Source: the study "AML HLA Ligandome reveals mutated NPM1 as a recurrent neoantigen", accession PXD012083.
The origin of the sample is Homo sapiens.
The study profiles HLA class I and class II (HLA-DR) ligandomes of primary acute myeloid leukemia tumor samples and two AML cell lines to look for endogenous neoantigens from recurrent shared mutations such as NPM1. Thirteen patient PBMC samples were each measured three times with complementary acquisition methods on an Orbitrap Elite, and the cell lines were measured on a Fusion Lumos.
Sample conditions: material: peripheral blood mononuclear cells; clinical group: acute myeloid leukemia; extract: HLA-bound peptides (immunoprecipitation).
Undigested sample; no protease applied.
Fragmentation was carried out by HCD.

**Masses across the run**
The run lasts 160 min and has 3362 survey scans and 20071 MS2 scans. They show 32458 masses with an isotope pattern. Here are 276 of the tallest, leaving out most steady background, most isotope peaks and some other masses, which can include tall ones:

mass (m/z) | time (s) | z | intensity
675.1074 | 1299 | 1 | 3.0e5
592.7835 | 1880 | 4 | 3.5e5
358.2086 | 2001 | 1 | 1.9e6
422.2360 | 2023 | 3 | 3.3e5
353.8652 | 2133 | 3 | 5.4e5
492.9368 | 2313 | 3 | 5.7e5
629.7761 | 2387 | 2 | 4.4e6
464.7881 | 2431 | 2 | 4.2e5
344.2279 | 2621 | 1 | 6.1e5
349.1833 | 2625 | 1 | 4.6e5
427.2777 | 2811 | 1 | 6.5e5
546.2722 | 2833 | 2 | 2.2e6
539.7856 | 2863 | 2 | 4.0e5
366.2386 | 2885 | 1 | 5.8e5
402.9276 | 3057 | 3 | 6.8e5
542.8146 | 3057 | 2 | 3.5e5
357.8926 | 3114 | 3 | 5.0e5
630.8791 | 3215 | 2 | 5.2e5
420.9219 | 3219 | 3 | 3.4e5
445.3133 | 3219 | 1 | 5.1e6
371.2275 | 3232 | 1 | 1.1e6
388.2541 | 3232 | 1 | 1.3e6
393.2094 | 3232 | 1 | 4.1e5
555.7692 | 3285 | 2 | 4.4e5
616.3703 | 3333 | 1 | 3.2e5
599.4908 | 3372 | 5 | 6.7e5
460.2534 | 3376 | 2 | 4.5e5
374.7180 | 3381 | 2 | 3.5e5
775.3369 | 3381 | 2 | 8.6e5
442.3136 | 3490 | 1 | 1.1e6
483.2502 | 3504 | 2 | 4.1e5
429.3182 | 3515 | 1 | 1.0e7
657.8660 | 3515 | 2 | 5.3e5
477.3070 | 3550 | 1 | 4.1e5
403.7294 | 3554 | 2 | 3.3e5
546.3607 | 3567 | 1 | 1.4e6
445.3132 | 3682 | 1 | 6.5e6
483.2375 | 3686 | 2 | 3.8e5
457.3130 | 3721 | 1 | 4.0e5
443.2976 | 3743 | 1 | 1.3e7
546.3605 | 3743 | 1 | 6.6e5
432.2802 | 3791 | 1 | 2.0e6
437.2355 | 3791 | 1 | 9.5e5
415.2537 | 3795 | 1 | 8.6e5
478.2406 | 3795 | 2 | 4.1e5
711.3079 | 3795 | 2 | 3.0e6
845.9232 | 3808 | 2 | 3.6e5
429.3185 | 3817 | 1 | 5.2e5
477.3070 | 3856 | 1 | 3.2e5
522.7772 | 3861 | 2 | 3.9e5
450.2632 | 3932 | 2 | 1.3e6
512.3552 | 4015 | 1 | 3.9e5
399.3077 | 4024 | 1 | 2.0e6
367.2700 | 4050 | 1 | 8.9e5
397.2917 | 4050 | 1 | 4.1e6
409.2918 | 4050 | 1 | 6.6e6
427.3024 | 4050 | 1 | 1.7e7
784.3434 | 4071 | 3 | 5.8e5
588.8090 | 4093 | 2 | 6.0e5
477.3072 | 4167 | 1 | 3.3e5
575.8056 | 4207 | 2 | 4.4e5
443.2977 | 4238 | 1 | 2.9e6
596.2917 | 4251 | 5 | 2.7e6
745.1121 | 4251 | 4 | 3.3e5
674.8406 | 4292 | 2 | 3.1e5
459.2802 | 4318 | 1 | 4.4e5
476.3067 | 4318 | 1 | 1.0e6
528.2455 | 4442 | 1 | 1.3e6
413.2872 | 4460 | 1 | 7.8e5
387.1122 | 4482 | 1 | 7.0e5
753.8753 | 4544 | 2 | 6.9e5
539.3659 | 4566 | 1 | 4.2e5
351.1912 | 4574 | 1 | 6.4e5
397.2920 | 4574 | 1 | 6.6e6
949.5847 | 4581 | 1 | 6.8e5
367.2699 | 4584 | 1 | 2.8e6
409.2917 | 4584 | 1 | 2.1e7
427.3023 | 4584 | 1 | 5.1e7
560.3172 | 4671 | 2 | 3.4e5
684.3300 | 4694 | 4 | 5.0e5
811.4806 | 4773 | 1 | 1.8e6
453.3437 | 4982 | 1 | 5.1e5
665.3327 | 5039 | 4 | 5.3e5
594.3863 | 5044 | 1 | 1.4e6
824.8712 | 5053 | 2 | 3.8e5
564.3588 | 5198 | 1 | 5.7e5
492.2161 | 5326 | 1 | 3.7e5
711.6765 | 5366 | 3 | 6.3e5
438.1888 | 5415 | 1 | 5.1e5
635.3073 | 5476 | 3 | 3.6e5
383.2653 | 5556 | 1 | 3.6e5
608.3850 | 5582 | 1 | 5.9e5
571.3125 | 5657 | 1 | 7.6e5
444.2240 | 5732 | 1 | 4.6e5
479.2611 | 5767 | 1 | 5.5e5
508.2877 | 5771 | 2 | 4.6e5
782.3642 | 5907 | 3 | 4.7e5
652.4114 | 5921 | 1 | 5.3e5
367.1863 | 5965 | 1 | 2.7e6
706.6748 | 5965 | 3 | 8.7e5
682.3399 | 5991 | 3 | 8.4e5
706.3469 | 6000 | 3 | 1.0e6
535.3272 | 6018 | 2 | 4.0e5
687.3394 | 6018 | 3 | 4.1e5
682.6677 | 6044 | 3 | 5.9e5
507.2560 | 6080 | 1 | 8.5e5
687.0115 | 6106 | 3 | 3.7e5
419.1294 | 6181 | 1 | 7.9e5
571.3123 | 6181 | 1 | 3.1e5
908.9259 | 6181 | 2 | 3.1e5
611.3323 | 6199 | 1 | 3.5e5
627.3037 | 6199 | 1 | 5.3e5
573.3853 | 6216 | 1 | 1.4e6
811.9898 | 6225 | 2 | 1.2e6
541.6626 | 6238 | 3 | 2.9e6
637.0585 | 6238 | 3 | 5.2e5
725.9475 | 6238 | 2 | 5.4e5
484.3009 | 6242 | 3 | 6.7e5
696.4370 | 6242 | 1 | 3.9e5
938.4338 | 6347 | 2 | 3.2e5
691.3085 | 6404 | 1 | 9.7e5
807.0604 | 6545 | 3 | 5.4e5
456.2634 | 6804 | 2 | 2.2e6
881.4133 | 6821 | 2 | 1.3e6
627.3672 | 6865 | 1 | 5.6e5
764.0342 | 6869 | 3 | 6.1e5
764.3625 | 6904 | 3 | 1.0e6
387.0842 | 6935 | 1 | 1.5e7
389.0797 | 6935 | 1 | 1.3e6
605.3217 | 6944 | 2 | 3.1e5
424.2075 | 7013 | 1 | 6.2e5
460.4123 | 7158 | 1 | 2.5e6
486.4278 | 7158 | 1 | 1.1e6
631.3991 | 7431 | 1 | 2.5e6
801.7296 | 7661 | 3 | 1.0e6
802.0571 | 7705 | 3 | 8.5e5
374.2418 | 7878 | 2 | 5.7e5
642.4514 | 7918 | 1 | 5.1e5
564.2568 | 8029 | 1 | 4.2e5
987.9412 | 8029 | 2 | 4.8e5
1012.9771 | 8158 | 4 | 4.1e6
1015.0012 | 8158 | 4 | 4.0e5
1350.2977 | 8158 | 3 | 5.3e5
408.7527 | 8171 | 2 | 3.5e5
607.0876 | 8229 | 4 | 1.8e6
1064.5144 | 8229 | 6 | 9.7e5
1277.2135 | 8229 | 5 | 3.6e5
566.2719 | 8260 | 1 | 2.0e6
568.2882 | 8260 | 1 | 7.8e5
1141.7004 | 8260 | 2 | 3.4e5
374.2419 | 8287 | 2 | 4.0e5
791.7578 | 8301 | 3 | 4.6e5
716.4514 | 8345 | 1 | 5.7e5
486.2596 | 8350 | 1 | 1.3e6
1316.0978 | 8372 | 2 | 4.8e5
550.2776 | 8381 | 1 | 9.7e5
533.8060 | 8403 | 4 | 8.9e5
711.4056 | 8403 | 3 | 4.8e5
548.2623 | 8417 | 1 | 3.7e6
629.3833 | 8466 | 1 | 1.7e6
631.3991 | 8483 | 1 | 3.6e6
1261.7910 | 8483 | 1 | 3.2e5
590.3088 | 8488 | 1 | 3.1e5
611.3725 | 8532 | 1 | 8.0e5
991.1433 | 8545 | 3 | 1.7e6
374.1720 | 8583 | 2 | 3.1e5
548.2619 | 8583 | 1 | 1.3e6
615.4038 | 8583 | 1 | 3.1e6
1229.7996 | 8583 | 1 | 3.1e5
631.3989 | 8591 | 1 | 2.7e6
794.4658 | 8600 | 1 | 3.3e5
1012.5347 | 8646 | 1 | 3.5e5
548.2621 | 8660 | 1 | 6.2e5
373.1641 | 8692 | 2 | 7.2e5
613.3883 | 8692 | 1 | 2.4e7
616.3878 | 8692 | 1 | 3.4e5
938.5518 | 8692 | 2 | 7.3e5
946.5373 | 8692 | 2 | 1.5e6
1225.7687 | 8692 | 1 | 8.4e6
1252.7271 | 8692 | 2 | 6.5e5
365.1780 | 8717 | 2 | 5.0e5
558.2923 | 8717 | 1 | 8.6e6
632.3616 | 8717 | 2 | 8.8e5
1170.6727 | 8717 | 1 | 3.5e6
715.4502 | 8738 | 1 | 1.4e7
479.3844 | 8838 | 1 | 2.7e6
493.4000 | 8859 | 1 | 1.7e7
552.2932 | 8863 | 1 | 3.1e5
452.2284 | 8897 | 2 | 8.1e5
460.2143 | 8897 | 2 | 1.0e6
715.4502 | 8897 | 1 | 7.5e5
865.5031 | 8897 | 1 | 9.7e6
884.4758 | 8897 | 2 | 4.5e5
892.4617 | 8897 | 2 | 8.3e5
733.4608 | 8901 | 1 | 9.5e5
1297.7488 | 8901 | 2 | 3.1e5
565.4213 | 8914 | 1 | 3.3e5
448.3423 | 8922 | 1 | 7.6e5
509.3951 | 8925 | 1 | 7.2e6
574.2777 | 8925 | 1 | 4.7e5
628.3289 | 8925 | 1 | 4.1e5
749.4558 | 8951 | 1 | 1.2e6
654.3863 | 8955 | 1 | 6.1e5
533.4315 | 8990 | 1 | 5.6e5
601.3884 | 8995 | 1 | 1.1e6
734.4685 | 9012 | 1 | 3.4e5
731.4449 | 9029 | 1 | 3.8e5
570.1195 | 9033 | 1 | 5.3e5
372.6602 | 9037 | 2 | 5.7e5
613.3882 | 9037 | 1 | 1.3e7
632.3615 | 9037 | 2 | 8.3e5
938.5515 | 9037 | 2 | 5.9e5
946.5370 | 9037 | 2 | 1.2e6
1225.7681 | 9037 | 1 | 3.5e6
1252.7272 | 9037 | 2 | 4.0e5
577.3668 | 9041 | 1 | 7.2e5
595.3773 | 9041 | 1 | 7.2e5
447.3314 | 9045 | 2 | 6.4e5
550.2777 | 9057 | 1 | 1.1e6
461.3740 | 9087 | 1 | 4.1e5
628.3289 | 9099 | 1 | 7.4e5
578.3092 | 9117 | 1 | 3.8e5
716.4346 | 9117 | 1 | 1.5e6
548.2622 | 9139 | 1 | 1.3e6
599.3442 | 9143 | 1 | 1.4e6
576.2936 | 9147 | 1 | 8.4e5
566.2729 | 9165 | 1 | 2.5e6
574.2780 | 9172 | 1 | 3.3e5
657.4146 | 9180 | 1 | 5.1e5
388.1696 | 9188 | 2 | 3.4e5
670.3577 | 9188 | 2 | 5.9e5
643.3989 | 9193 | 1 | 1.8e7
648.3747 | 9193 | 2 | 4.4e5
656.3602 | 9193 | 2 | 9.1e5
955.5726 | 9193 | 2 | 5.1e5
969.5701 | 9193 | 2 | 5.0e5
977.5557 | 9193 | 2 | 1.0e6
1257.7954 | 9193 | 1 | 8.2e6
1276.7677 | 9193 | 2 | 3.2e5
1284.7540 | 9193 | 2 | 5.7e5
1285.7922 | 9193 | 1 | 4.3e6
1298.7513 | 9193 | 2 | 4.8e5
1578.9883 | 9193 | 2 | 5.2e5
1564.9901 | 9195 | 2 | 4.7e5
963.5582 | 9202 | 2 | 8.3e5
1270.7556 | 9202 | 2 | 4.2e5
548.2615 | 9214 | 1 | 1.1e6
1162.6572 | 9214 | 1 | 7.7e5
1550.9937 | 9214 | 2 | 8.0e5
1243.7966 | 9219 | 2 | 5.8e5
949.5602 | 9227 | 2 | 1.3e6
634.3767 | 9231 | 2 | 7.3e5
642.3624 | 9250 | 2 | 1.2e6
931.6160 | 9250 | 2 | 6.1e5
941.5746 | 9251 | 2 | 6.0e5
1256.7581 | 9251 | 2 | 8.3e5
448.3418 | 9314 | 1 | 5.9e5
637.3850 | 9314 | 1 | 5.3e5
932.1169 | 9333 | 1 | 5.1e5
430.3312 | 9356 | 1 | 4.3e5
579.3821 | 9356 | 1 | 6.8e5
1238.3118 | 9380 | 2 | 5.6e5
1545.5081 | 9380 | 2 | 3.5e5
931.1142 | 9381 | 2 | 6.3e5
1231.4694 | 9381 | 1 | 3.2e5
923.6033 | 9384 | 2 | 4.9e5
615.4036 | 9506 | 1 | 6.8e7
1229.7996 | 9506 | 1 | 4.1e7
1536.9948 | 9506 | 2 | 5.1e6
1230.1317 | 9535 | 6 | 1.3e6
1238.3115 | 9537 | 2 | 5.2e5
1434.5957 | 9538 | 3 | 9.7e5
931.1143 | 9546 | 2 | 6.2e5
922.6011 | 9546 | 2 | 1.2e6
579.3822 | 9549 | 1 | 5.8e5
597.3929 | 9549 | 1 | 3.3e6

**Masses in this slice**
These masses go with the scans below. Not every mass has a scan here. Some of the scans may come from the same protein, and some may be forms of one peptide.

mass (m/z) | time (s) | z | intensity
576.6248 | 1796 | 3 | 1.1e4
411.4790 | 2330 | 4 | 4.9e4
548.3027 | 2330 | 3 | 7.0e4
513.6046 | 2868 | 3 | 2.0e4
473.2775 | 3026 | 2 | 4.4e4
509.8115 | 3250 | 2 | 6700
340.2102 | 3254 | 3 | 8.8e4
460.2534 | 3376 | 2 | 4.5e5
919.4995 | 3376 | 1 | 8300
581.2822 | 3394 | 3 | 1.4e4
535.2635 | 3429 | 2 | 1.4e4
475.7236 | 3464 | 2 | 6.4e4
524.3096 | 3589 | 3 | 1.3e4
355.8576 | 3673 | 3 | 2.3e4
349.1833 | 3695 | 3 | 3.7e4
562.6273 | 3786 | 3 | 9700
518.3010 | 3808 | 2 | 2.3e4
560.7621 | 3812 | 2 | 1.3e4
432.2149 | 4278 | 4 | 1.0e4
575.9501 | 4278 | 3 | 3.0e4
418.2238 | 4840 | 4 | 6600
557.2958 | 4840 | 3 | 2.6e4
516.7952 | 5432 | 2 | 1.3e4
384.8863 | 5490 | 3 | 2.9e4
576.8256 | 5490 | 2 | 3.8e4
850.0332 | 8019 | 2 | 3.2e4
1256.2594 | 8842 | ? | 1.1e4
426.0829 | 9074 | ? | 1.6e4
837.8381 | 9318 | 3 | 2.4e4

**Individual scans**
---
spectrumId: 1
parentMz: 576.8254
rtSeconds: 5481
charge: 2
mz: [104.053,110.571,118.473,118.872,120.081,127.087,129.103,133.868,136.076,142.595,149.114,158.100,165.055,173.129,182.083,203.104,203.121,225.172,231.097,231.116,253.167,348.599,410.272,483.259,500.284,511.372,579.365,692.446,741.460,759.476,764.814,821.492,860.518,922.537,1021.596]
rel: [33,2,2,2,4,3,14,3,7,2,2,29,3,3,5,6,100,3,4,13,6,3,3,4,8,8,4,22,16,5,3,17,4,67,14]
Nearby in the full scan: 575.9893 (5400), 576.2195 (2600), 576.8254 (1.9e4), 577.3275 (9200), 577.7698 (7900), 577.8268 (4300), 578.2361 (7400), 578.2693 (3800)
Annotation:
m/z 182.083: y1
m/z 579.365: y4
m/z 692.446: y5
m/z 821.492: y6
m/z 922.537: y7
m/z 1021.596: y8
m/z 231.116: b2
m/z 203.121: a2
m/z 203.104: int TE-28
m/z 231.097: int TE
m/z 500.284: int TEIR
m/z 511.372: int IRLK
m/z 104.053: imm(M)
m/z 136.076: imm(Y)
Sequence: MVTEIRLKY (firm, 99%)
From: Splicing factor 3B subunit 3 (SF3B3, Q15393)

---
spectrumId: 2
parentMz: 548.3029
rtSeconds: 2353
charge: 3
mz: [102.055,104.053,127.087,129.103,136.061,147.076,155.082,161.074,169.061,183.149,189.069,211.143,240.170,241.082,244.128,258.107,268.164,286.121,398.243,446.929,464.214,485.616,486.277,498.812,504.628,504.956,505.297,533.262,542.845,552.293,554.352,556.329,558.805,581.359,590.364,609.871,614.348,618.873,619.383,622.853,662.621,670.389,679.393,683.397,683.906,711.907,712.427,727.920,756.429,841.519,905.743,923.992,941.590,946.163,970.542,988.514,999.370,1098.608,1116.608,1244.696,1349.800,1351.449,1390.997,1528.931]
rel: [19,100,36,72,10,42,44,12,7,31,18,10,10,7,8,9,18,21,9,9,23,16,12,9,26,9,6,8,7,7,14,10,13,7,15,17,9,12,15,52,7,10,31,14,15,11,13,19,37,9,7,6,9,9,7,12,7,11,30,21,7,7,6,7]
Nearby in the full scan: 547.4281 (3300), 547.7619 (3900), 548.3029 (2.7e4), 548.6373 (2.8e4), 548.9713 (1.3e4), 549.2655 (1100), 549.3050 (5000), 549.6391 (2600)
Annotation:
m/z 147.076: y2
m/z 533.262: y5
m/z 988.514: y9
m/z 1116.608: y10
m/z 558.805: y10(2+)
m/z 1244.696: y11
m/z 622.853: y11(2+)
m/z 679.393: y12(2+)
m/z 727.920: y13(2+)
m/z 485.616: y13(3+)
m/z 756.429: y14(2+)
m/z 189.069: b2
m/z 286.121: b3
m/z 258.107: y3-18
m/z 1098.608: y10-18
m/z 614.348: y11-17(2+)
m/z 670.389: y12-18(2+)
m/z 161.074: a2
m/z 127.087: int GP-28
m/z 155.082: int GP
m/z 183.149: int PL-28
m/z 211.143: int PL
m/z 244.128: int KD
m/z 268.164: int GPL
m/z 102.055: imm(E)
m/z 104.053: imm(M)
Sequence: MGPLKKDRIAKEEGA (firm, 99%)
From: Large ribosomal subunit protein uL3 (RPL3, P39023)

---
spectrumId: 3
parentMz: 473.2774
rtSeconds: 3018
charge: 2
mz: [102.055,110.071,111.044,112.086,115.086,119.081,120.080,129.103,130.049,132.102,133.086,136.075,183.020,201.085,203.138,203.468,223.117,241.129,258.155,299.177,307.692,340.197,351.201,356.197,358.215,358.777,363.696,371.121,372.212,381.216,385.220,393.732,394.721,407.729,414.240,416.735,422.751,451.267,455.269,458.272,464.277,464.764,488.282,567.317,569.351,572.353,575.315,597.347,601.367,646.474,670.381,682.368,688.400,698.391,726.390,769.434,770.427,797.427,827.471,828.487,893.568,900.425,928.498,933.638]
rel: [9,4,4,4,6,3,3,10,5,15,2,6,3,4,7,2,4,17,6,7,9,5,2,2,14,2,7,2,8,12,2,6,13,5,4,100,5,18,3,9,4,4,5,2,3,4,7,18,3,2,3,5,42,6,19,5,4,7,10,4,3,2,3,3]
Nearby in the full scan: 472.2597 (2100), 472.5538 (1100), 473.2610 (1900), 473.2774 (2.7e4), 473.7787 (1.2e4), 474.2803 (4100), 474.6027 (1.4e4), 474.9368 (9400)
Annotation:
m/z 132.102: y1
m/z 203.138: y2
m/z 488.282: y4
m/z 601.367: y5
m/z 688.400: y6
m/z 422.751: y7(2+)
m/z 258.155: b2
m/z 458.272: b4
m/z 307.692: b5(2+)
m/z 372.212: b6(2+)
m/z 407.729: b7(2+)
m/z 670.381: y6-18
m/z 827.471: y7-17
m/z 414.240: y7-17(2+)
m/z 241.129: b2-17
m/z 597.347: b5-17
m/z 299.177: b5-17(2+)
m/z 726.390: b6-17
m/z 363.696: b6-17(2+)
m/z 797.427: b7-17
m/z 464.277: prec-18(2+)
m/z 464.764: prec-17(2+)
m/z 201.085: int EA
m/z 102.055: imm(E)
m/z 112.086: imm(R-17)
Sequence: TRSLREAL (firm, 99%)
From: Plectin (PLEC, Q15149)

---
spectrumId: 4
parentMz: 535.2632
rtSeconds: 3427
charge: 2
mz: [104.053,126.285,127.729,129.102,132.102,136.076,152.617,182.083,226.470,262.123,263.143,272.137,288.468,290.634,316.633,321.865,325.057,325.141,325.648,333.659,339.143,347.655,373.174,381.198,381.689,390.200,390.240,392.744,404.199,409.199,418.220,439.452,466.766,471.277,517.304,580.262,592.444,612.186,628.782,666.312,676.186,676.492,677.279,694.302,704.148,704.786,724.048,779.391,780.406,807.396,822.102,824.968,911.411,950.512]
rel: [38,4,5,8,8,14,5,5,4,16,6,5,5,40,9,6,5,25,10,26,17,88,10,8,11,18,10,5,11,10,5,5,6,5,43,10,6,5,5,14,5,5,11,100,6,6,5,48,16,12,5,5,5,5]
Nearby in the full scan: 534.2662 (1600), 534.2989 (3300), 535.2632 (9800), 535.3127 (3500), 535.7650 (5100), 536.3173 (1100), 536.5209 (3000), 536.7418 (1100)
Annotation:
m/z 132.102: y1
m/z 263.143: y2
m/z 272.137: b2
m/z 409.199: b3
m/z 262.123: b4(2+)
m/z 580.262: b5
m/z 290.634: b5(2+)
m/z 694.302: b6
m/z 347.655: b6(2+)
m/z 807.396: b7
m/z 404.199: b7(2+)
m/z 677.279: b6-17
m/z 339.143: b6-17(2+)
m/z 381.198: a3
m/z 666.312: a6
m/z 779.391: a7
m/z 104.053: imm(M)
Sequence: DRHNGNIML (firm, 99%)
From: Phosphatidylinositol 4-kinase alpha (PI4KA, P42356) (or a close relative)

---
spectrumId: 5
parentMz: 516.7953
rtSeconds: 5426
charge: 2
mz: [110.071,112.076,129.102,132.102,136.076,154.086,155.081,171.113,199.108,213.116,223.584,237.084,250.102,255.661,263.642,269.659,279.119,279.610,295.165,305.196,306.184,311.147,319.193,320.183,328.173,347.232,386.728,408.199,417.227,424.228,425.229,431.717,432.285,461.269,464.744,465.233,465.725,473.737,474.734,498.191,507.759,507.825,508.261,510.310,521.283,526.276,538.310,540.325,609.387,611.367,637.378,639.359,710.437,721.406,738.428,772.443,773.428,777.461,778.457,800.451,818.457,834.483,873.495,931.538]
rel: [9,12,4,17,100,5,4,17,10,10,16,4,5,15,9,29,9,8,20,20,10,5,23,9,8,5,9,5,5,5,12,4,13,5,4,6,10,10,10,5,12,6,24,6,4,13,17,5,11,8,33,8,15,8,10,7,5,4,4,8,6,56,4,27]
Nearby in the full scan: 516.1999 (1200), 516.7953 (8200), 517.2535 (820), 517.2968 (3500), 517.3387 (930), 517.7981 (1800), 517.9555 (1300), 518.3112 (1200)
Annotation:
m/z 132.102: y1
m/z 295.165: y2
m/z 777.461: y6
m/z 834.483: y7
m/z 931.538: y8
m/z 199.108: b2
m/z 526.276: b5
m/z 263.642: b5(2+)
m/z 639.359: b6
m/z 320.183: b6(2+)
m/z 738.428: b7
m/z 508.261: b5-18
m/z 721.406: b7-17
m/z 171.113: a2
m/z 611.367: a6
m/z 710.437: a7
m/z 155.081: int PG
m/z 328.173: int GNR
m/z 425.229: int PGNR
m/z 538.310: int PGNRI
m/z 637.378: int PGNRIV
m/z 136.076: imm(Y)
Sequence: TPGNRIVYL (firm, 99%)
From: Large ribosomal subunit protein eL34 (RPL34, P49207)

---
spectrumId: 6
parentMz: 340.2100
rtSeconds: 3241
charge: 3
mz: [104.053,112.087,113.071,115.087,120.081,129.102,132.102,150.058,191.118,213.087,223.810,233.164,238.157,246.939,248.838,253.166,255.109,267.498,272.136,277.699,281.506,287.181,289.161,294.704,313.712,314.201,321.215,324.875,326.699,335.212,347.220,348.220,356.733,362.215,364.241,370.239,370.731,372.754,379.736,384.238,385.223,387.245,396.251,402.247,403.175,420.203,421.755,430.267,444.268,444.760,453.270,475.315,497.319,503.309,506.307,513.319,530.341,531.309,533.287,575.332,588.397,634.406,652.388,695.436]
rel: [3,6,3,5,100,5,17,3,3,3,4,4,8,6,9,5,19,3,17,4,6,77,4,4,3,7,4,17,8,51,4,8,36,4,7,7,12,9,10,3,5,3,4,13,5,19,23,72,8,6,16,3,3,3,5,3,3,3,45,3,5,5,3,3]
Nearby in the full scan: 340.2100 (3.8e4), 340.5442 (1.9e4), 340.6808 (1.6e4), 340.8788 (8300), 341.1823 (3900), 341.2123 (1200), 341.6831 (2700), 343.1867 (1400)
Annotation:
m/z 132.102: y1
m/z 506.307: y4
m/z 634.406: y5
m/z 272.136: b2
m/z 385.223: b3
m/z 513.319: b4
m/z 335.212: b5(2+)
m/z 370.731: b6(2+)
m/z 444.268: b7(2+)
m/z 255.109: b2-17
m/z 652.388: b5-17
m/z 326.699: b5-17(2+)
m/z 362.215: b6-17(2+)
m/z 503.309: int KRAF
m/z 112.087: imm(R-17)
m/z 120.081: imm(F)
Sequence: DRIKRAFL (firm, 99%)
From: Large ribosomal subunit protein eL34 (RPL34, P49207)

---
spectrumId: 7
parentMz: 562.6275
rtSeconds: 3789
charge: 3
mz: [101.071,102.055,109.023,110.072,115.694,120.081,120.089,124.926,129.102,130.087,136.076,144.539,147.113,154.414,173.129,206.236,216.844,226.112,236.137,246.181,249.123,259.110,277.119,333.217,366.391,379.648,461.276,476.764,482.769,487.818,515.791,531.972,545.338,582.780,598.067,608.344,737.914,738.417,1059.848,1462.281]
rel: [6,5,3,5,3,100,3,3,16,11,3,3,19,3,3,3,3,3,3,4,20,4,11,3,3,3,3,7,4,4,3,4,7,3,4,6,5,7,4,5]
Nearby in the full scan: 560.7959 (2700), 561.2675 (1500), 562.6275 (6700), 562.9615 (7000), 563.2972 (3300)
Annotation:
m/z 147.113: y1
m/z 246.181: y2
m/z 333.217: y3
m/z 461.276: y4
m/z 608.344: y5
m/z 277.119: b2
m/z 129.102: y1-18
m/z 130.087: y1-17
m/z 259.110: b2-18
m/z 249.123: a2
m/z 101.071: imm(Q)
m/z 102.055: imm(E)
m/z 120.081: imm(F)
Sequence: FEEM[+15.9949]RKAGIFQSVK (good, 90%)
From: Cytochrome c oxidase subunit 6C (COX6C, P09669)

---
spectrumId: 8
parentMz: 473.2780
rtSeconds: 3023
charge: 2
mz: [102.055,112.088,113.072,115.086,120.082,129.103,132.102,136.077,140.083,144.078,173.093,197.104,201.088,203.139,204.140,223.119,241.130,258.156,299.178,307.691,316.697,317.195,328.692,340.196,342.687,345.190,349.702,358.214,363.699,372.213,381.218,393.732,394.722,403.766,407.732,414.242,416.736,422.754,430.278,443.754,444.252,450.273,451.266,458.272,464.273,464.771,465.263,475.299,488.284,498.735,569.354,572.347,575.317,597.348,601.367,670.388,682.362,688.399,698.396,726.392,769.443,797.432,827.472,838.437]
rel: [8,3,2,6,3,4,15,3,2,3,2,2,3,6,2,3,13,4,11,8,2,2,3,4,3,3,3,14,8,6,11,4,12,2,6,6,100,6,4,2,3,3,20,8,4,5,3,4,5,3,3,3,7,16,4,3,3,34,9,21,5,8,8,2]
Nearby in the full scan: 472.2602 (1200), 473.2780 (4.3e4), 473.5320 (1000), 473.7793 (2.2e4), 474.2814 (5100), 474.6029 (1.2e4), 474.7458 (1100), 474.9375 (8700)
Same precursor as scan 3 and at about the same time. The peaks in common include scan 3's b6(2+), b7(2+), y1, y2, y4, y5, y6 and y7(2+).
Annotation:
m/z 132.102: y1
m/z 203.139: y2
m/z 488.284: y4
m/z 601.367: y5
m/z 688.399: y6
m/z 422.754: y7(2+)
m/z 258.156: b2
m/z 345.190: b3
m/z 458.272: b4
m/z 307.691: b5(2+)
m/z 372.213: b6(2+)
m/z 407.732: b7(2+)
m/z 670.388: y6-18
m/z 827.472: y7-17
m/z 414.242: y7-17(2+)
m/z 241.130: b2-17
m/z 597.348: b5-17
m/z 299.178: b5-17(2+)
m/z 726.392: b6-17
m/z 363.699: b6-17(2+)
m/z 797.432: b7-17
m/z 317.195: a3
m/z 430.278: a4
m/z 464.273: prec-18(2+)
m/z 173.093: int EA-28
m/z 201.088: int EA
m/z 102.055: imm(E)
m/z 112.088: imm(R-17)
m/z 464.771: prec-18(2+)+i
Sequence: TRSLREAL (firm, 99%)
From: Plectin (PLEC, Q15149)

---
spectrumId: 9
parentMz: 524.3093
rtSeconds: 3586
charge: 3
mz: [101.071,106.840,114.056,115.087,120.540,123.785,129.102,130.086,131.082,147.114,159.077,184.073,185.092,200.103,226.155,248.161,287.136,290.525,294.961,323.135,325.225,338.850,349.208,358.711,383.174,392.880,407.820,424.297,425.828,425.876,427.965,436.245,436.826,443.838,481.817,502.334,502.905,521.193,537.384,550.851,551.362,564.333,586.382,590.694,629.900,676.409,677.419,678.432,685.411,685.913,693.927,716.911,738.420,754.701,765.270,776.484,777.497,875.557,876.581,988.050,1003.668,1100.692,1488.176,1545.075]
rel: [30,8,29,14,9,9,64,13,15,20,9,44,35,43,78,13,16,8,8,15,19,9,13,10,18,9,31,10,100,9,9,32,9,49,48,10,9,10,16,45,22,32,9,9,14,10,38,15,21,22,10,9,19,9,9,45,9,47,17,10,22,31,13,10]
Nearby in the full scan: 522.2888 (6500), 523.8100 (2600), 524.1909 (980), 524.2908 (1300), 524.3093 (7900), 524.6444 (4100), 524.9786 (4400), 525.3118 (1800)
Annotation:
m/z 147.114: y1
m/z 248.161: y2
m/z 349.208: y3
m/z 436.245: y4
m/z 564.333: y5
m/z 677.419: y6
m/z 776.484: y7
m/z 875.557: y8
m/z 1003.668: y9
m/z 502.334: y9(2+)
m/z 1100.692: y10
m/z 550.851: y10(2+)
m/z 586.382: y11(2+)
m/z 629.900: y12(2+)
m/z 693.927: y13(2+)
m/z 114.056: b1
m/z 185.092: b2
m/z 129.102: y1-18
m/z 130.086: y1-17
m/z 685.411: y13-17(2+)
m/z 287.136: int AQS
m/z 325.225: int PKV
m/z 101.071: imm(Q)
m/z 685.913: y13-17(2+)+i
Sequence: [+42.0106]-AAQSAPKVVLKSTTK (firm, 99%)
From: Chromatin target of PRMT1 protein (CHTOP, Q9Y3Y2)

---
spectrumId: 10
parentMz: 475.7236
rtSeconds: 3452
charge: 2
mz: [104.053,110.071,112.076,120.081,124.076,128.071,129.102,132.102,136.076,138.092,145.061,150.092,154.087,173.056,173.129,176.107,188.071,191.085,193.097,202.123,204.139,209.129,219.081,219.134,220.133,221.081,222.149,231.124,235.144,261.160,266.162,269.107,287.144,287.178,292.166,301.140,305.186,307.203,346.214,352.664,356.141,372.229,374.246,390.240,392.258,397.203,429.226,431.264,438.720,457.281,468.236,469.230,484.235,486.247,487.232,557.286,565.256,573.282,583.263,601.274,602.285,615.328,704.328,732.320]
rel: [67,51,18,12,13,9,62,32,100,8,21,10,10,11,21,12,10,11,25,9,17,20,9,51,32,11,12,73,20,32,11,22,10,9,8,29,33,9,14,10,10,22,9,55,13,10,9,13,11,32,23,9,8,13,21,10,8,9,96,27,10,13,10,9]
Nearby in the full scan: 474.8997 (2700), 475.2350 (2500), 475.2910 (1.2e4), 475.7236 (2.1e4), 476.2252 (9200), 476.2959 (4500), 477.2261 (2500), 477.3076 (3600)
Annotation:
m/z 132.102: y1
m/z 219.134: y2
m/z 487.232: y4
m/z 615.328: y5
m/z 173.056: b2
m/z 601.274: b5
m/z 301.140: b5(2+)
m/z 732.320: b6
m/z 583.263: b5-18
m/z 145.061: a2
m/z 573.282: a5
m/z 356.141: int HMS
m/z 397.203: int KHM
m/z 429.226: int YKH
m/z 484.235: int KHMS
m/z 486.247: int GYKH
m/z 104.053: imm(M)
m/z 110.071: imm(H)
m/z 136.076: imm(Y)
Sequence: DGYKHMSL (firm, 99%)
From: Alpha-galactosidase A (GLA, P06280)

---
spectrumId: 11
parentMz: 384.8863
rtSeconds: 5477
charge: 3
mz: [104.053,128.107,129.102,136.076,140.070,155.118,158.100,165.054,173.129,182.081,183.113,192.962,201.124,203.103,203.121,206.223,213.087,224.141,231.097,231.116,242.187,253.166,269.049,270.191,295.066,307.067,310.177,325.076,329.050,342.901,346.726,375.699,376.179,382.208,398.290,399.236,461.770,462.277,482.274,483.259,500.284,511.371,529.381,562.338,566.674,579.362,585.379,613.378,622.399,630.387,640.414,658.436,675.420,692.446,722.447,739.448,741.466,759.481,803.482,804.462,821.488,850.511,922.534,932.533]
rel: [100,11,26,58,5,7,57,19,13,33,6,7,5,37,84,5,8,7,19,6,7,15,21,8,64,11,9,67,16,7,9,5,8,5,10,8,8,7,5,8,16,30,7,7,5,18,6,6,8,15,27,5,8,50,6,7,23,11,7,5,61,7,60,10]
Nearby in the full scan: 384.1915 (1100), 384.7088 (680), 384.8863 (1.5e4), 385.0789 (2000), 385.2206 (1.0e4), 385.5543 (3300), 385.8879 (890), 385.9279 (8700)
Same neutral mass as scan 1, in a different charge state and at about the same time. Shared peaks include that scan's b2, y1, y4, y5, y6 and y7.
Annotation:
m/z 182.081: y1
m/z 310.177: y2
m/z 579.362: y4
m/z 692.446: y5
m/z 346.726: y5(2+)
m/z 821.488: y6
m/z 922.534: y7
m/z 461.770: y7(2+)
m/z 231.116: b2
m/z 562.338: y4-17
m/z 675.420: y5-17
m/z 803.482: y6-18
m/z 804.462: y6-17
m/z 203.121: a2
m/z 173.129: int VT-28
m/z 183.113: int VT-18
m/z 201.124: int VT
m/z 203.103: int TE-28
m/z 213.087: int TE-18
m/z 231.097: int TE
m/z 242.187: int LK
m/z 270.191: int IR
m/z 398.290: int RLK
m/z 399.236: int EIR
m/z 500.284: int TEIR
m/z 511.371: int IRLK
m/z 104.053: imm(M)
m/z 136.076: imm(Y)
Sequence: MVTEIRLKY (firm, 99%)
From: Splicing factor 3B subunit 3 (SF3B3, Q15393)

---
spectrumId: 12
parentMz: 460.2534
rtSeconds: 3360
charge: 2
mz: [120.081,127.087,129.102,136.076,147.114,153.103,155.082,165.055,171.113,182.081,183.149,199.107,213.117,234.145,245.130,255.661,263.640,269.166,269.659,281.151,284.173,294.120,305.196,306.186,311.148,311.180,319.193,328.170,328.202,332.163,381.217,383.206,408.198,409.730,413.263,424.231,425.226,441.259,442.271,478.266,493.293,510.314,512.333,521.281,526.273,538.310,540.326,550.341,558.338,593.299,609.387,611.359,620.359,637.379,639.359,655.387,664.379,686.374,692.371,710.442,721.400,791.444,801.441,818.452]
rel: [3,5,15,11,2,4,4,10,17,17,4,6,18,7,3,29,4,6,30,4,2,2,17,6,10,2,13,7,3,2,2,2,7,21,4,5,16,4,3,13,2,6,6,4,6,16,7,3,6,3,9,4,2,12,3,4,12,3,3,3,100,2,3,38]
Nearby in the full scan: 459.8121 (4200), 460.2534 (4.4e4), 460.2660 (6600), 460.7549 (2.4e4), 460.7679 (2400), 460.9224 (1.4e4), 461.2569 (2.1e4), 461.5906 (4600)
Compared with scan 5, the neutral mass is about 113.08 Da lighter. The peaks in common include that scan's b2, b5, b5(2+) and b6. Shifted by that mass: that scan's y2 to 182.081 (y1 here), y6 to 664.379 (y5 here), y7 to 721.400 (y6 here), y8 to 818.452 (y7 here).
Annotation:
m/z 182.081: y1
m/z 281.151: y2
m/z 664.379: y5
m/z 721.400: y6
m/z 818.452: y7
m/z 409.730: y7(2+)
m/z 199.107: b2
m/z 526.273: b5
m/z 263.640: b5(2+)
m/z 639.359: b6
m/z 311.180: b6-18(2+)
m/z 171.113: a2
m/z 611.359: a6
m/z 127.087: int PG-28
m/z 155.082: int PG
m/z 425.226: int PGNR
m/z 441.259: int GNRI
m/z 538.310: int PGNRI
m/z 637.379: int PGNRIV
m/z 136.076: imm(Y)
Sequence: TPGNRIVY (firm, 99%)
From: Large ribosomal subunit protein eL34 (RPL34, P49207)

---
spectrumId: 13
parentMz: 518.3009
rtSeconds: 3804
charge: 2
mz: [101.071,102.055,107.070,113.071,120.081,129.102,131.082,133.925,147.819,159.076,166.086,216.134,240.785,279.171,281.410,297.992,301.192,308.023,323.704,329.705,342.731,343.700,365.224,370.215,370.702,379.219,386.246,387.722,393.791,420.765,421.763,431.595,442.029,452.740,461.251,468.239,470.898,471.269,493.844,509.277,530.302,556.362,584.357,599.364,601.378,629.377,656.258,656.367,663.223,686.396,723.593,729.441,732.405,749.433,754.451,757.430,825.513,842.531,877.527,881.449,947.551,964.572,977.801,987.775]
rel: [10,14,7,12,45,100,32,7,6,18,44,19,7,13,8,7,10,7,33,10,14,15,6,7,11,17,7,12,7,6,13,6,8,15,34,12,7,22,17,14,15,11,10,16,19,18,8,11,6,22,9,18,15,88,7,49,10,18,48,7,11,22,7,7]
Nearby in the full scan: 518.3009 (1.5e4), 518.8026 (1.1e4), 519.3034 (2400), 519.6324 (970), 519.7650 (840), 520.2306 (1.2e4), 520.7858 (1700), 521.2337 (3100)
Annotation:
m/z 166.086: y1
m/z 279.171: y2
m/z 749.433: y6
m/z 877.527: y7
m/z 964.572: y8
m/z 159.076: b2
m/z 530.302: b5
m/z 629.377: b6
m/z 757.430: b7
m/z 379.219: b7(2+)
m/z 732.405: y6-17
m/z 370.215: b7-18(2+)
m/z 370.702: b7-17(2+)
m/z 131.082: a2
m/z 601.378: a6
m/z 729.441: a7
m/z 471.269: int SRVQ
m/z 101.071: imm(Q)
m/z 120.081: imm(F)
Sequence: ASKSRVQLF (firm, 99%)
From: Deoxynucleoside triphosphate triphosphohydrolase SAMHD1 (SAMHD1, Q9Y3Z3)

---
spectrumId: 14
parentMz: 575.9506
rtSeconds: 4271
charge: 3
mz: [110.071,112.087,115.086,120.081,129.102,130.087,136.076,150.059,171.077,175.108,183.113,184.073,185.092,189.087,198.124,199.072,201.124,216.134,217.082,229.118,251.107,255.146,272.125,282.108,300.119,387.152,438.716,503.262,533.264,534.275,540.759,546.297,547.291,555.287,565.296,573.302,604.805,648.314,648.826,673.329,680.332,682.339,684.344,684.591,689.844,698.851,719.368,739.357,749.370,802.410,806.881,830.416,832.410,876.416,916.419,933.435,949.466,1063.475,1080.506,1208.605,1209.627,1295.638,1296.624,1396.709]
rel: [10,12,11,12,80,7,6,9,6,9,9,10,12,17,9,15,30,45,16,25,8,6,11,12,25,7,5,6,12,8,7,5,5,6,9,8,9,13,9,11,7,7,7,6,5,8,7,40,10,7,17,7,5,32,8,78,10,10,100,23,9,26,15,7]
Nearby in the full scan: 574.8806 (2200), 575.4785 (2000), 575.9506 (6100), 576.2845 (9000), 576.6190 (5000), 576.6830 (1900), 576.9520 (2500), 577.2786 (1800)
Annotation:
m/z 150.059: y1
m/z 251.107: y2
m/z 682.339: y5
m/z 739.357: y6
m/z 876.416: y7
m/z 438.716: y7(2+)
m/z 933.435: y8
m/z 1080.506: y9
m/z 540.759: y9(2+)
m/z 1208.605: y10
m/z 604.805: y10(2+)
m/z 1295.638: y11
m/z 648.314: y11(2+)
m/z 698.851: y12(2+)
m/z 749.370: y13(2+)
m/z 806.881: y14(2+)
m/z 229.118: b2
m/z 916.419: y8-17
m/z 1063.475: y9-17
m/z 689.844: y12-18(2+)
m/z 201.124: a2
m/z 171.077: int TS-18
m/z 189.087: int TS
m/z 198.124: int SK-18
m/z 199.072: int DT-18
m/z 216.134: int SK
m/z 217.082: int DT
m/z 110.071: imm(H)
m/z 112.087: imm(R-17)
m/z 120.081: imm(F)
Sequence: IDTTSKFGHGRFQTM (firm, 99%)
From: Large ribosomal subunit protein uL3 (RPL3, P39023)

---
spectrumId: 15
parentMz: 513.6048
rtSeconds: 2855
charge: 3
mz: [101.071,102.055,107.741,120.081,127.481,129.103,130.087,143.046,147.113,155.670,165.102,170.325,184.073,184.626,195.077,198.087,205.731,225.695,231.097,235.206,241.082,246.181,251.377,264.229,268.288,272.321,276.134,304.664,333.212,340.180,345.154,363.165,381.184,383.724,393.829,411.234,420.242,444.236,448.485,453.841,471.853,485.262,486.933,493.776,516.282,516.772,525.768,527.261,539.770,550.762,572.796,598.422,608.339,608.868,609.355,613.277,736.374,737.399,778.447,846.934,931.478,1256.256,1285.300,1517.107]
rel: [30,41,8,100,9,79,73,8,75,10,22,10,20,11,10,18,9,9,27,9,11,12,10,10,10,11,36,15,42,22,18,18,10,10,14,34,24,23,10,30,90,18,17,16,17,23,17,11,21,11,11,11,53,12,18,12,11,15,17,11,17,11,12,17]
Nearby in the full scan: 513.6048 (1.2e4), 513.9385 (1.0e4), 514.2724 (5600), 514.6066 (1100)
Compared with scan 7, this peptide measures about 147.07 Da lighter. Recurring here: scan 7's y1, y2, y3 and y5.
Annotation:
m/z 147.113: y1
m/z 246.181: y2
m/z 333.212: y3
m/z 608.339: y5
m/z 778.447: y7
m/z 381.184: b6(2+)
m/z 539.770: b9(2+)
m/z 129.103: y1-18
m/z 130.087: y1-17
m/z 241.082: b2-18
m/z 102.055: a1
m/z 231.097: a2
m/z 345.154: int FQS-18
m/z 363.165: int FQS
m/z 101.071: imm(Q)
m/z 120.081: imm(F)
Sequence: EEM[+15.9949]RKAGIFQSVK (firm, 99%)
From: Cytochrome c oxidase subunit 6C (COX6C, P09669)

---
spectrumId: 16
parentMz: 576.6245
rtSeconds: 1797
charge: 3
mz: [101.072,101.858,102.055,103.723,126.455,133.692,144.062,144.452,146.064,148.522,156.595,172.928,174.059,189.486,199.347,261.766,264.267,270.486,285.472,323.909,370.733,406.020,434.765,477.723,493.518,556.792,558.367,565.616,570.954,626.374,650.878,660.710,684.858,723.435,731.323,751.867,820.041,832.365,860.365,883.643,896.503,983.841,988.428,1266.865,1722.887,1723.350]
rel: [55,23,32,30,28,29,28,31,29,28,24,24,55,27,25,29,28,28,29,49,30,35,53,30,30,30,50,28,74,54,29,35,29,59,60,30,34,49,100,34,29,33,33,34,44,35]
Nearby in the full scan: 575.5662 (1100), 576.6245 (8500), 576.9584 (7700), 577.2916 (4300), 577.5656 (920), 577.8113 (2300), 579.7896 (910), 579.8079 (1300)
Annotation:
m/z 370.733: y6(2+)
m/z 434.765: y7(2+)
m/z 174.059: b1
m/z 731.323: b6
m/z 860.365: b7
m/z 988.428: b8
m/z 626.374: y5-17
m/z 723.435: y6-17
m/z 146.064: a1
m/z 832.365: a7
m/z 570.954: prec-17(3+)
m/z 101.072: imm(Q)
m/z 102.055: imm(E)
Sequence: [+42.0106]-MQRADSEQPSKRPR (good, 90%)
From: Deoxynucleoside triphosphate triphosphohydrolase SAMHD1 (SAMHD1, Q9Y3Z3)

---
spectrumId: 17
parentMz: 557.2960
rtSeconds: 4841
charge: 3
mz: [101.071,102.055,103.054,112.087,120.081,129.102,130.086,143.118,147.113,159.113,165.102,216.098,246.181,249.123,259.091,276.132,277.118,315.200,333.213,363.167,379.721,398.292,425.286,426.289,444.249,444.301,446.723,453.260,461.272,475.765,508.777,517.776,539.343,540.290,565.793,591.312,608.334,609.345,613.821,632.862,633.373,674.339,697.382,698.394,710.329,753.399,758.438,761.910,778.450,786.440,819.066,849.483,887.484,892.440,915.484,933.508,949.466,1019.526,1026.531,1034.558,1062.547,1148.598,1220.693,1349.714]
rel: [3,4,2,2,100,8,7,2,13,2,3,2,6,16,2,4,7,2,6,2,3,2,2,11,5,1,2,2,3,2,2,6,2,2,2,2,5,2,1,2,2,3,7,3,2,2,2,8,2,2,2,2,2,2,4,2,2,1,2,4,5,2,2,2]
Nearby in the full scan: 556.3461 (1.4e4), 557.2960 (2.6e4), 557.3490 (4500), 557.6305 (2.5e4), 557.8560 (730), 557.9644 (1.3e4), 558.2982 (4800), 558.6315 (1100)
Compared with scan 7, the neutral mass is about 15.99 Da lighter. Recurring here: scan 7's b2, y1, y2, y3, y4 and y5.
Annotation:
m/z 147.113: y1
m/z 246.181: y2
m/z 333.213: y3
m/z 461.272: y4
m/z 608.334: y5
m/z 778.450: y7
m/z 849.483: y8
m/z 632.862: y11(2+)
m/z 697.382: y12(2+)
m/z 761.910: y13(2+)
m/z 277.118: b2
m/z 892.440: b7
m/z 446.723: b7(2+)
m/z 949.466: b8
m/z 1062.547: b9
m/z 129.102: y1-18
m/z 130.086: y1-17
m/z 315.200: y3-18
m/z 444.249: y4-17
m/z 591.312: y5-17
m/z 753.399: y13-17(2+)
m/z 249.123: a2
m/z 216.098: int QS
m/z 259.091: int EE
m/z 276.132: int FQ
m/z 363.167: int FQS
m/z 101.071: imm(Q)
m/z 102.055: imm(E)
m/z 112.087: imm(R-17)
m/z 120.081: imm(F)
Sequence: FEEMRKAGIFQSVK (firm, 99%)
From: Cytochrome c oxidase subunit 6C (COX6C, P09669)

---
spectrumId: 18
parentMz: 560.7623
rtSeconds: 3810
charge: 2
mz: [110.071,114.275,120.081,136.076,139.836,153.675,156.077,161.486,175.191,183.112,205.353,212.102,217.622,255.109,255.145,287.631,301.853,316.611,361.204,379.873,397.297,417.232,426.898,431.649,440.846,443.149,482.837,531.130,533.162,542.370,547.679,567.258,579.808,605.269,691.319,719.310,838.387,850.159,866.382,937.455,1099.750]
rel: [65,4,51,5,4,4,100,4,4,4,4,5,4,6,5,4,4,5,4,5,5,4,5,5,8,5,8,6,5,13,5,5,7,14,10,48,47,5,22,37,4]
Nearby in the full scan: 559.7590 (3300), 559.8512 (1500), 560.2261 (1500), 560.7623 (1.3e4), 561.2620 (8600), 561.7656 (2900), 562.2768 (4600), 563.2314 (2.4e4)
Annotation:
m/z 156.077: y1
m/z 255.145: y2
m/z 605.269: b5
m/z 719.310: b6
m/z 866.382: b7
m/z 255.109: b2-17
m/z 691.319: a6
m/z 838.387: a7
m/z 110.071: imm(H)
m/z 120.081: imm(F)
Sequence: DRFEGNFVH (good, 95%)
From: Histone-lysine N-methyltransferase SETD7 (SETD7, Q8WTS6)

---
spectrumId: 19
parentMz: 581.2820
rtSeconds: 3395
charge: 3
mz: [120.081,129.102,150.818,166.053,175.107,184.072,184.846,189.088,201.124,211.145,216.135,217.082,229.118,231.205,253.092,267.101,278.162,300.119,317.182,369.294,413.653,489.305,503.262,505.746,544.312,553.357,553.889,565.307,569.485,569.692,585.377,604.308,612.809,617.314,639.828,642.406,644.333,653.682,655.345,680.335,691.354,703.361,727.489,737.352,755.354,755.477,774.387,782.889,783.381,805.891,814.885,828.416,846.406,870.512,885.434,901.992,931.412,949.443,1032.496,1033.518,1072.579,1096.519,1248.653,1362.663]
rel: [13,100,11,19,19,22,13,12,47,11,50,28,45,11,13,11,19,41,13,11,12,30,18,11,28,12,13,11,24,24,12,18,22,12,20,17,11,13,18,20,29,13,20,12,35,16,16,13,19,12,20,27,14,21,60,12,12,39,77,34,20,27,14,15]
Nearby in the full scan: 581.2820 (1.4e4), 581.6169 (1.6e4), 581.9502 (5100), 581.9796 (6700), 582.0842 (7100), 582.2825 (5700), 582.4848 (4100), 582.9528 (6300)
Relative to scan 14, the neutral mass is about 15.99 Da heavier. Recurring here: that scan's b2. Shifted by that mass: scan 14's y1 to 166.053, y2 to 267.101, y6 to 755.354, y8 to 949.443, y9 to 1096.519.
Annotation:
m/z 166.053: y1
m/z 267.101: y2
m/z 755.354: y6
m/z 949.443: y8
m/z 1096.519: y9
m/z 612.809: y10(2+)
m/z 814.885: y14(2+)
m/z 229.118: b2
m/z 680.335: y5-18
m/z 691.354: y6-64
m/z 737.352: y6-18
m/z 828.416: y7-64
m/z 885.434: y8-64
m/z 931.412: y8-18
m/z 782.889: y14-64(2+)
m/z 805.891: y14-18(2+)
m/z 201.124: a2
m/z 317.182: int TSK
m/z 120.081: imm(F)
Sequence: IDTTSKFGHGRFQTM[+15.9949] (firm, 99%)
From: Large ribosomal subunit protein uL3 (RPL3, P39023)

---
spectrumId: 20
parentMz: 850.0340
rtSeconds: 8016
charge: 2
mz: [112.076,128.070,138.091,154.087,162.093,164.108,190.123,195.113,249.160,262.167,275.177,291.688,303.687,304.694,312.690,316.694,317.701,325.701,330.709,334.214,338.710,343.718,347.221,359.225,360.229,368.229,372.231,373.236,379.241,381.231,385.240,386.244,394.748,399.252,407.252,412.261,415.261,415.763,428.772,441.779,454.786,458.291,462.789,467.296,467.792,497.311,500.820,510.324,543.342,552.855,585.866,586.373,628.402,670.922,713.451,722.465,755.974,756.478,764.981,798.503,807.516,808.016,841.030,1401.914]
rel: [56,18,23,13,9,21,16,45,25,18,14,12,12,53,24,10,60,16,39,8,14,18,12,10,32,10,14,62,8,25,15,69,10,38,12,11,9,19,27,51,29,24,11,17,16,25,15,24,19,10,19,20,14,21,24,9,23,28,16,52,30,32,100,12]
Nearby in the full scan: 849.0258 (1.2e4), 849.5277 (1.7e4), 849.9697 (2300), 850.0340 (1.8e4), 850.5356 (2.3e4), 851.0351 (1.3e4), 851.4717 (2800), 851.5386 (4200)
Annotation: -
Sequence: not identified

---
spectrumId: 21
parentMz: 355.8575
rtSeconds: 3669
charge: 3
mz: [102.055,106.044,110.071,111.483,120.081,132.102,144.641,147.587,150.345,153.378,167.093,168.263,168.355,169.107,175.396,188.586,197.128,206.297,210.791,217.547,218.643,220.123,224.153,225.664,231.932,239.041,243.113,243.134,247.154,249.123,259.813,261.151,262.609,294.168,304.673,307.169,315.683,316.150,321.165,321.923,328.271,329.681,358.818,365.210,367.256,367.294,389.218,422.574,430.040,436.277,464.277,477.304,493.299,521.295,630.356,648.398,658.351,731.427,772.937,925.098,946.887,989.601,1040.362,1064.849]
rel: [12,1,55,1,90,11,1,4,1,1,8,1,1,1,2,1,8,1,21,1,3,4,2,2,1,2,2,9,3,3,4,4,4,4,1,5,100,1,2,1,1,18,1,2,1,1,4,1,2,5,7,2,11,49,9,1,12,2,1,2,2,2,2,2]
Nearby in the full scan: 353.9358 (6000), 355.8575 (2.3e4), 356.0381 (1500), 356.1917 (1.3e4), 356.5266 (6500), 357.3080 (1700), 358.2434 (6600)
Annotation:
m/z 132.102: y1
m/z 294.168: b2
m/z 147.587: b2(2+)
m/z 365.210: b3
m/z 464.277: b4
m/z 521.295: b5
m/z 261.151: b5(2+)
m/z 658.351: b6
m/z 329.681: b6(2+)
m/z 243.134: y2-18
m/z 321.165: b6-17(2+)
m/z 436.277: a4
m/z 493.299: a5
m/z 630.356: a6
m/z 102.055: imm(E)
m/z 110.071: imm(H)
m/z 120.081: imm(F)
Sequence: HRAVGHFEL (firm, 99%)
From: Ankyrin repeat and SOCS box protein 8 (ASB8, Q9H765)

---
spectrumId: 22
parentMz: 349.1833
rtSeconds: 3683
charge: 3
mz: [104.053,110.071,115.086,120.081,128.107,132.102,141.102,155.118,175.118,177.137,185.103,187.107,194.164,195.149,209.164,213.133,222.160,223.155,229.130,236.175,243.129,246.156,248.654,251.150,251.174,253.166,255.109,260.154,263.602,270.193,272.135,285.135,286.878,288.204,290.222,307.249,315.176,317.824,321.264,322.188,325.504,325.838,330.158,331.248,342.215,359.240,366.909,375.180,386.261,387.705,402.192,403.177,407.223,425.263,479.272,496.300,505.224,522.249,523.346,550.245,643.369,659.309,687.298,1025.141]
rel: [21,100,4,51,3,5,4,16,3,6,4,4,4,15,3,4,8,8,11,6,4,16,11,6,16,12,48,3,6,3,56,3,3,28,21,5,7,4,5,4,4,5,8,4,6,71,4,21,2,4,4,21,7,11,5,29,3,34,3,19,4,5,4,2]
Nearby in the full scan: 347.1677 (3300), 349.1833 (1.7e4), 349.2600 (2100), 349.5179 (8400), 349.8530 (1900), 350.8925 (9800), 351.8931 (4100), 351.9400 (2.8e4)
Annotation:
m/z 246.156: y2
m/z 359.240: y3
m/z 496.300: y4
m/z 248.654: y4(2+)
m/z 643.369: y5
m/z 322.188: y5(2+)
m/z 387.705: y6(2+)
m/z 272.135: b2
m/z 403.177: b3
m/z 550.245: b4
m/z 687.298: b5
m/z 229.130: y2-17
m/z 342.215: y3-17
m/z 479.272: y4-17
m/z 255.109: b2-17
m/z 375.180: a3
m/z 522.249: a4
m/z 659.309: a5
m/z 223.155: int HI-28
m/z 251.150: int HI
m/z 270.193: int IR
m/z 285.135: int FH
m/z 104.053: imm(M)
m/z 110.071: imm(H)
m/z 120.081: imm(F)
Sequence: DRMFHIRA (firm, 99%)
From: HLA class II histocompatibility antigen, DP alpha 1 chain (HLA-DPA1, P20036)

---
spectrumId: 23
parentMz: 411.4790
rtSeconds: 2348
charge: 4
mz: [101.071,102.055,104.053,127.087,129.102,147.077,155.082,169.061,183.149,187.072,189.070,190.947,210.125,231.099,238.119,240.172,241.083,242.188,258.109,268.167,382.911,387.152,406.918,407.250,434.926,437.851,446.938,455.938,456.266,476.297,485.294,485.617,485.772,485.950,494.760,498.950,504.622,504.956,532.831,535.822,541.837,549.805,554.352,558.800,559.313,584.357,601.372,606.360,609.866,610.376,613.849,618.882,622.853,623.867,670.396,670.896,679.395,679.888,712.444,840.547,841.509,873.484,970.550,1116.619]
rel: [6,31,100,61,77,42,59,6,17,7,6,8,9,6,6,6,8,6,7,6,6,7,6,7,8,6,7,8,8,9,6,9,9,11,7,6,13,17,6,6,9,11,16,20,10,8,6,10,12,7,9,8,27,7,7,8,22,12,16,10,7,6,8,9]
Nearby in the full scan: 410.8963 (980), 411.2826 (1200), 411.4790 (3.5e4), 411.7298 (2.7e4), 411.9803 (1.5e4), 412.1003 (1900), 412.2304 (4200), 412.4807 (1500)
Same neutral mass as scan 2, at another charge and at about the same time. Recurring here: that scan's b2, y2, y10, y10(2+), y11(2+), y12(2+) and y13(3+).
Annotation:
m/z 147.077: y2
m/z 873.484: y8
m/z 494.760: y9(2+)
m/z 1116.619: y10
m/z 558.800: y10(2+)
m/z 622.853: y11(2+)
m/z 679.395: y12(2+)
m/z 485.617: y13(3+)
m/z 504.622: y14(3+)
m/z 189.070: b2
m/z 258.109: y3-18
m/z 387.152: y4-18
m/z 549.805: y10-18(2+)
m/z 613.849: y11-18(2+)
m/z 670.396: y12-18(2+)
m/z 268.167: int GPL
m/z 102.055: imm(E)
m/z 104.053: imm(M)
m/z 485.950: y13(3+)+i
m/z 504.956: y14(3+)+i
m/z 670.896: y12-18(2+)+i
Sequence: MGPLKKDRIAKEEGA (firm, 99%)
From: Large ribosomal subunit protein uL3 (RPL3, P39023)

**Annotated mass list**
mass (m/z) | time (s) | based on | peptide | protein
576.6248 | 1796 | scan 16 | [+42.0106]-MQRADSEQPSKRPR | SAMHD1
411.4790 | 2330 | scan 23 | MGPLKKDRIAKEEGA | RPL3
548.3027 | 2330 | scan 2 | MGPLKKDRIAKEEGA | RPL3
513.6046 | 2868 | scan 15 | EEM[+15.9949]RKAGIFQSVK | COX6C
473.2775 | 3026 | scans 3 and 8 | TRSLREAL | PLEC
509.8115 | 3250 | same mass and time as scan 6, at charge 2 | DRIKRAFL | RPL34
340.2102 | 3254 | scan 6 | DRIKRAFL | RPL34
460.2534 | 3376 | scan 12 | TPGNRIVY | RPL34
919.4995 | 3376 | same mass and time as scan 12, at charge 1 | TPGNRIVY | RPL34
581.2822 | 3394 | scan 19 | IDTTSKFGHGRFQTM[+15.9949] | RPL3
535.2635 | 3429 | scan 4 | DRHNGNIML | PI4KA (or a close relative)
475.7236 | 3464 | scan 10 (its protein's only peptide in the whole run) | DGYKHMSL | GLA (rests on one peptide)
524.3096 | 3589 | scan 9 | [+42.0106]-AAQSAPKVVLKSTTK | CHTOP
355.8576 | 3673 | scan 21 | HRAVGHFEL | ASB8
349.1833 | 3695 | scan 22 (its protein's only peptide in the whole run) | DRMFHIRA | HLA-DPA1 (rests on one peptide)
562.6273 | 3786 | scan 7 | FEEM[+15.9949]RKAGIFQSVK | COX6C
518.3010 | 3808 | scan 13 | ASKSRVQLF | SAMHD1
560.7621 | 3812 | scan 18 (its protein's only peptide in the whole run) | DRFEGNFVH | SETD7 (rests on one peptide)
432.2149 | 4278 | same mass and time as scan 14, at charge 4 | IDTTSKFGHGRFQTM | RPL3
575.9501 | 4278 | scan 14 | IDTTSKFGHGRFQTM | RPL3
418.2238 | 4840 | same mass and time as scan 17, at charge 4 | FEEMRKAGIFQSVK | COX6C
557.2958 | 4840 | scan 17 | FEEMRKAGIFQSVK | COX6C
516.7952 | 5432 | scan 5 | TPGNRIVYL | RPL34
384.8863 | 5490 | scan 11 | MVTEIRLKY | SF3B3
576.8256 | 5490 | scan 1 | MVTEIRLKY | SF3B3
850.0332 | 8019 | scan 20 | unknown | -
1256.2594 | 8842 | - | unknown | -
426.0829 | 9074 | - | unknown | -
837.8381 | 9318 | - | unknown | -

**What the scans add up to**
- Scans 2, 14, 19 and 23: 2 peptides of Large ribosomal subunit protein uL3 (RPL3, P39023). These scans cover residues 368-382 and 389-403 of its 403 residues.
- Scans 5, 6 and 12: 3 peptides of Large ribosomal subunit protein eL34 (RPL34, P49207). These scans cover residues 25-33 and 89-96 of its 117 residues.
- Scans 7, 15 and 17: 2 peptides of Cytochrome c oxidase subunit 6C (COX6C, P09669). These scans cover residues 62-75 of its 75 residues.
- Scans 13 and 16: 2 peptides of Deoxynucleoside triphosphate triphosphohydrolase SAMHD1 (SAMHD1, Q9Y3Z3). These scans cover residues 1-14 and 613-621 of its 626 residues.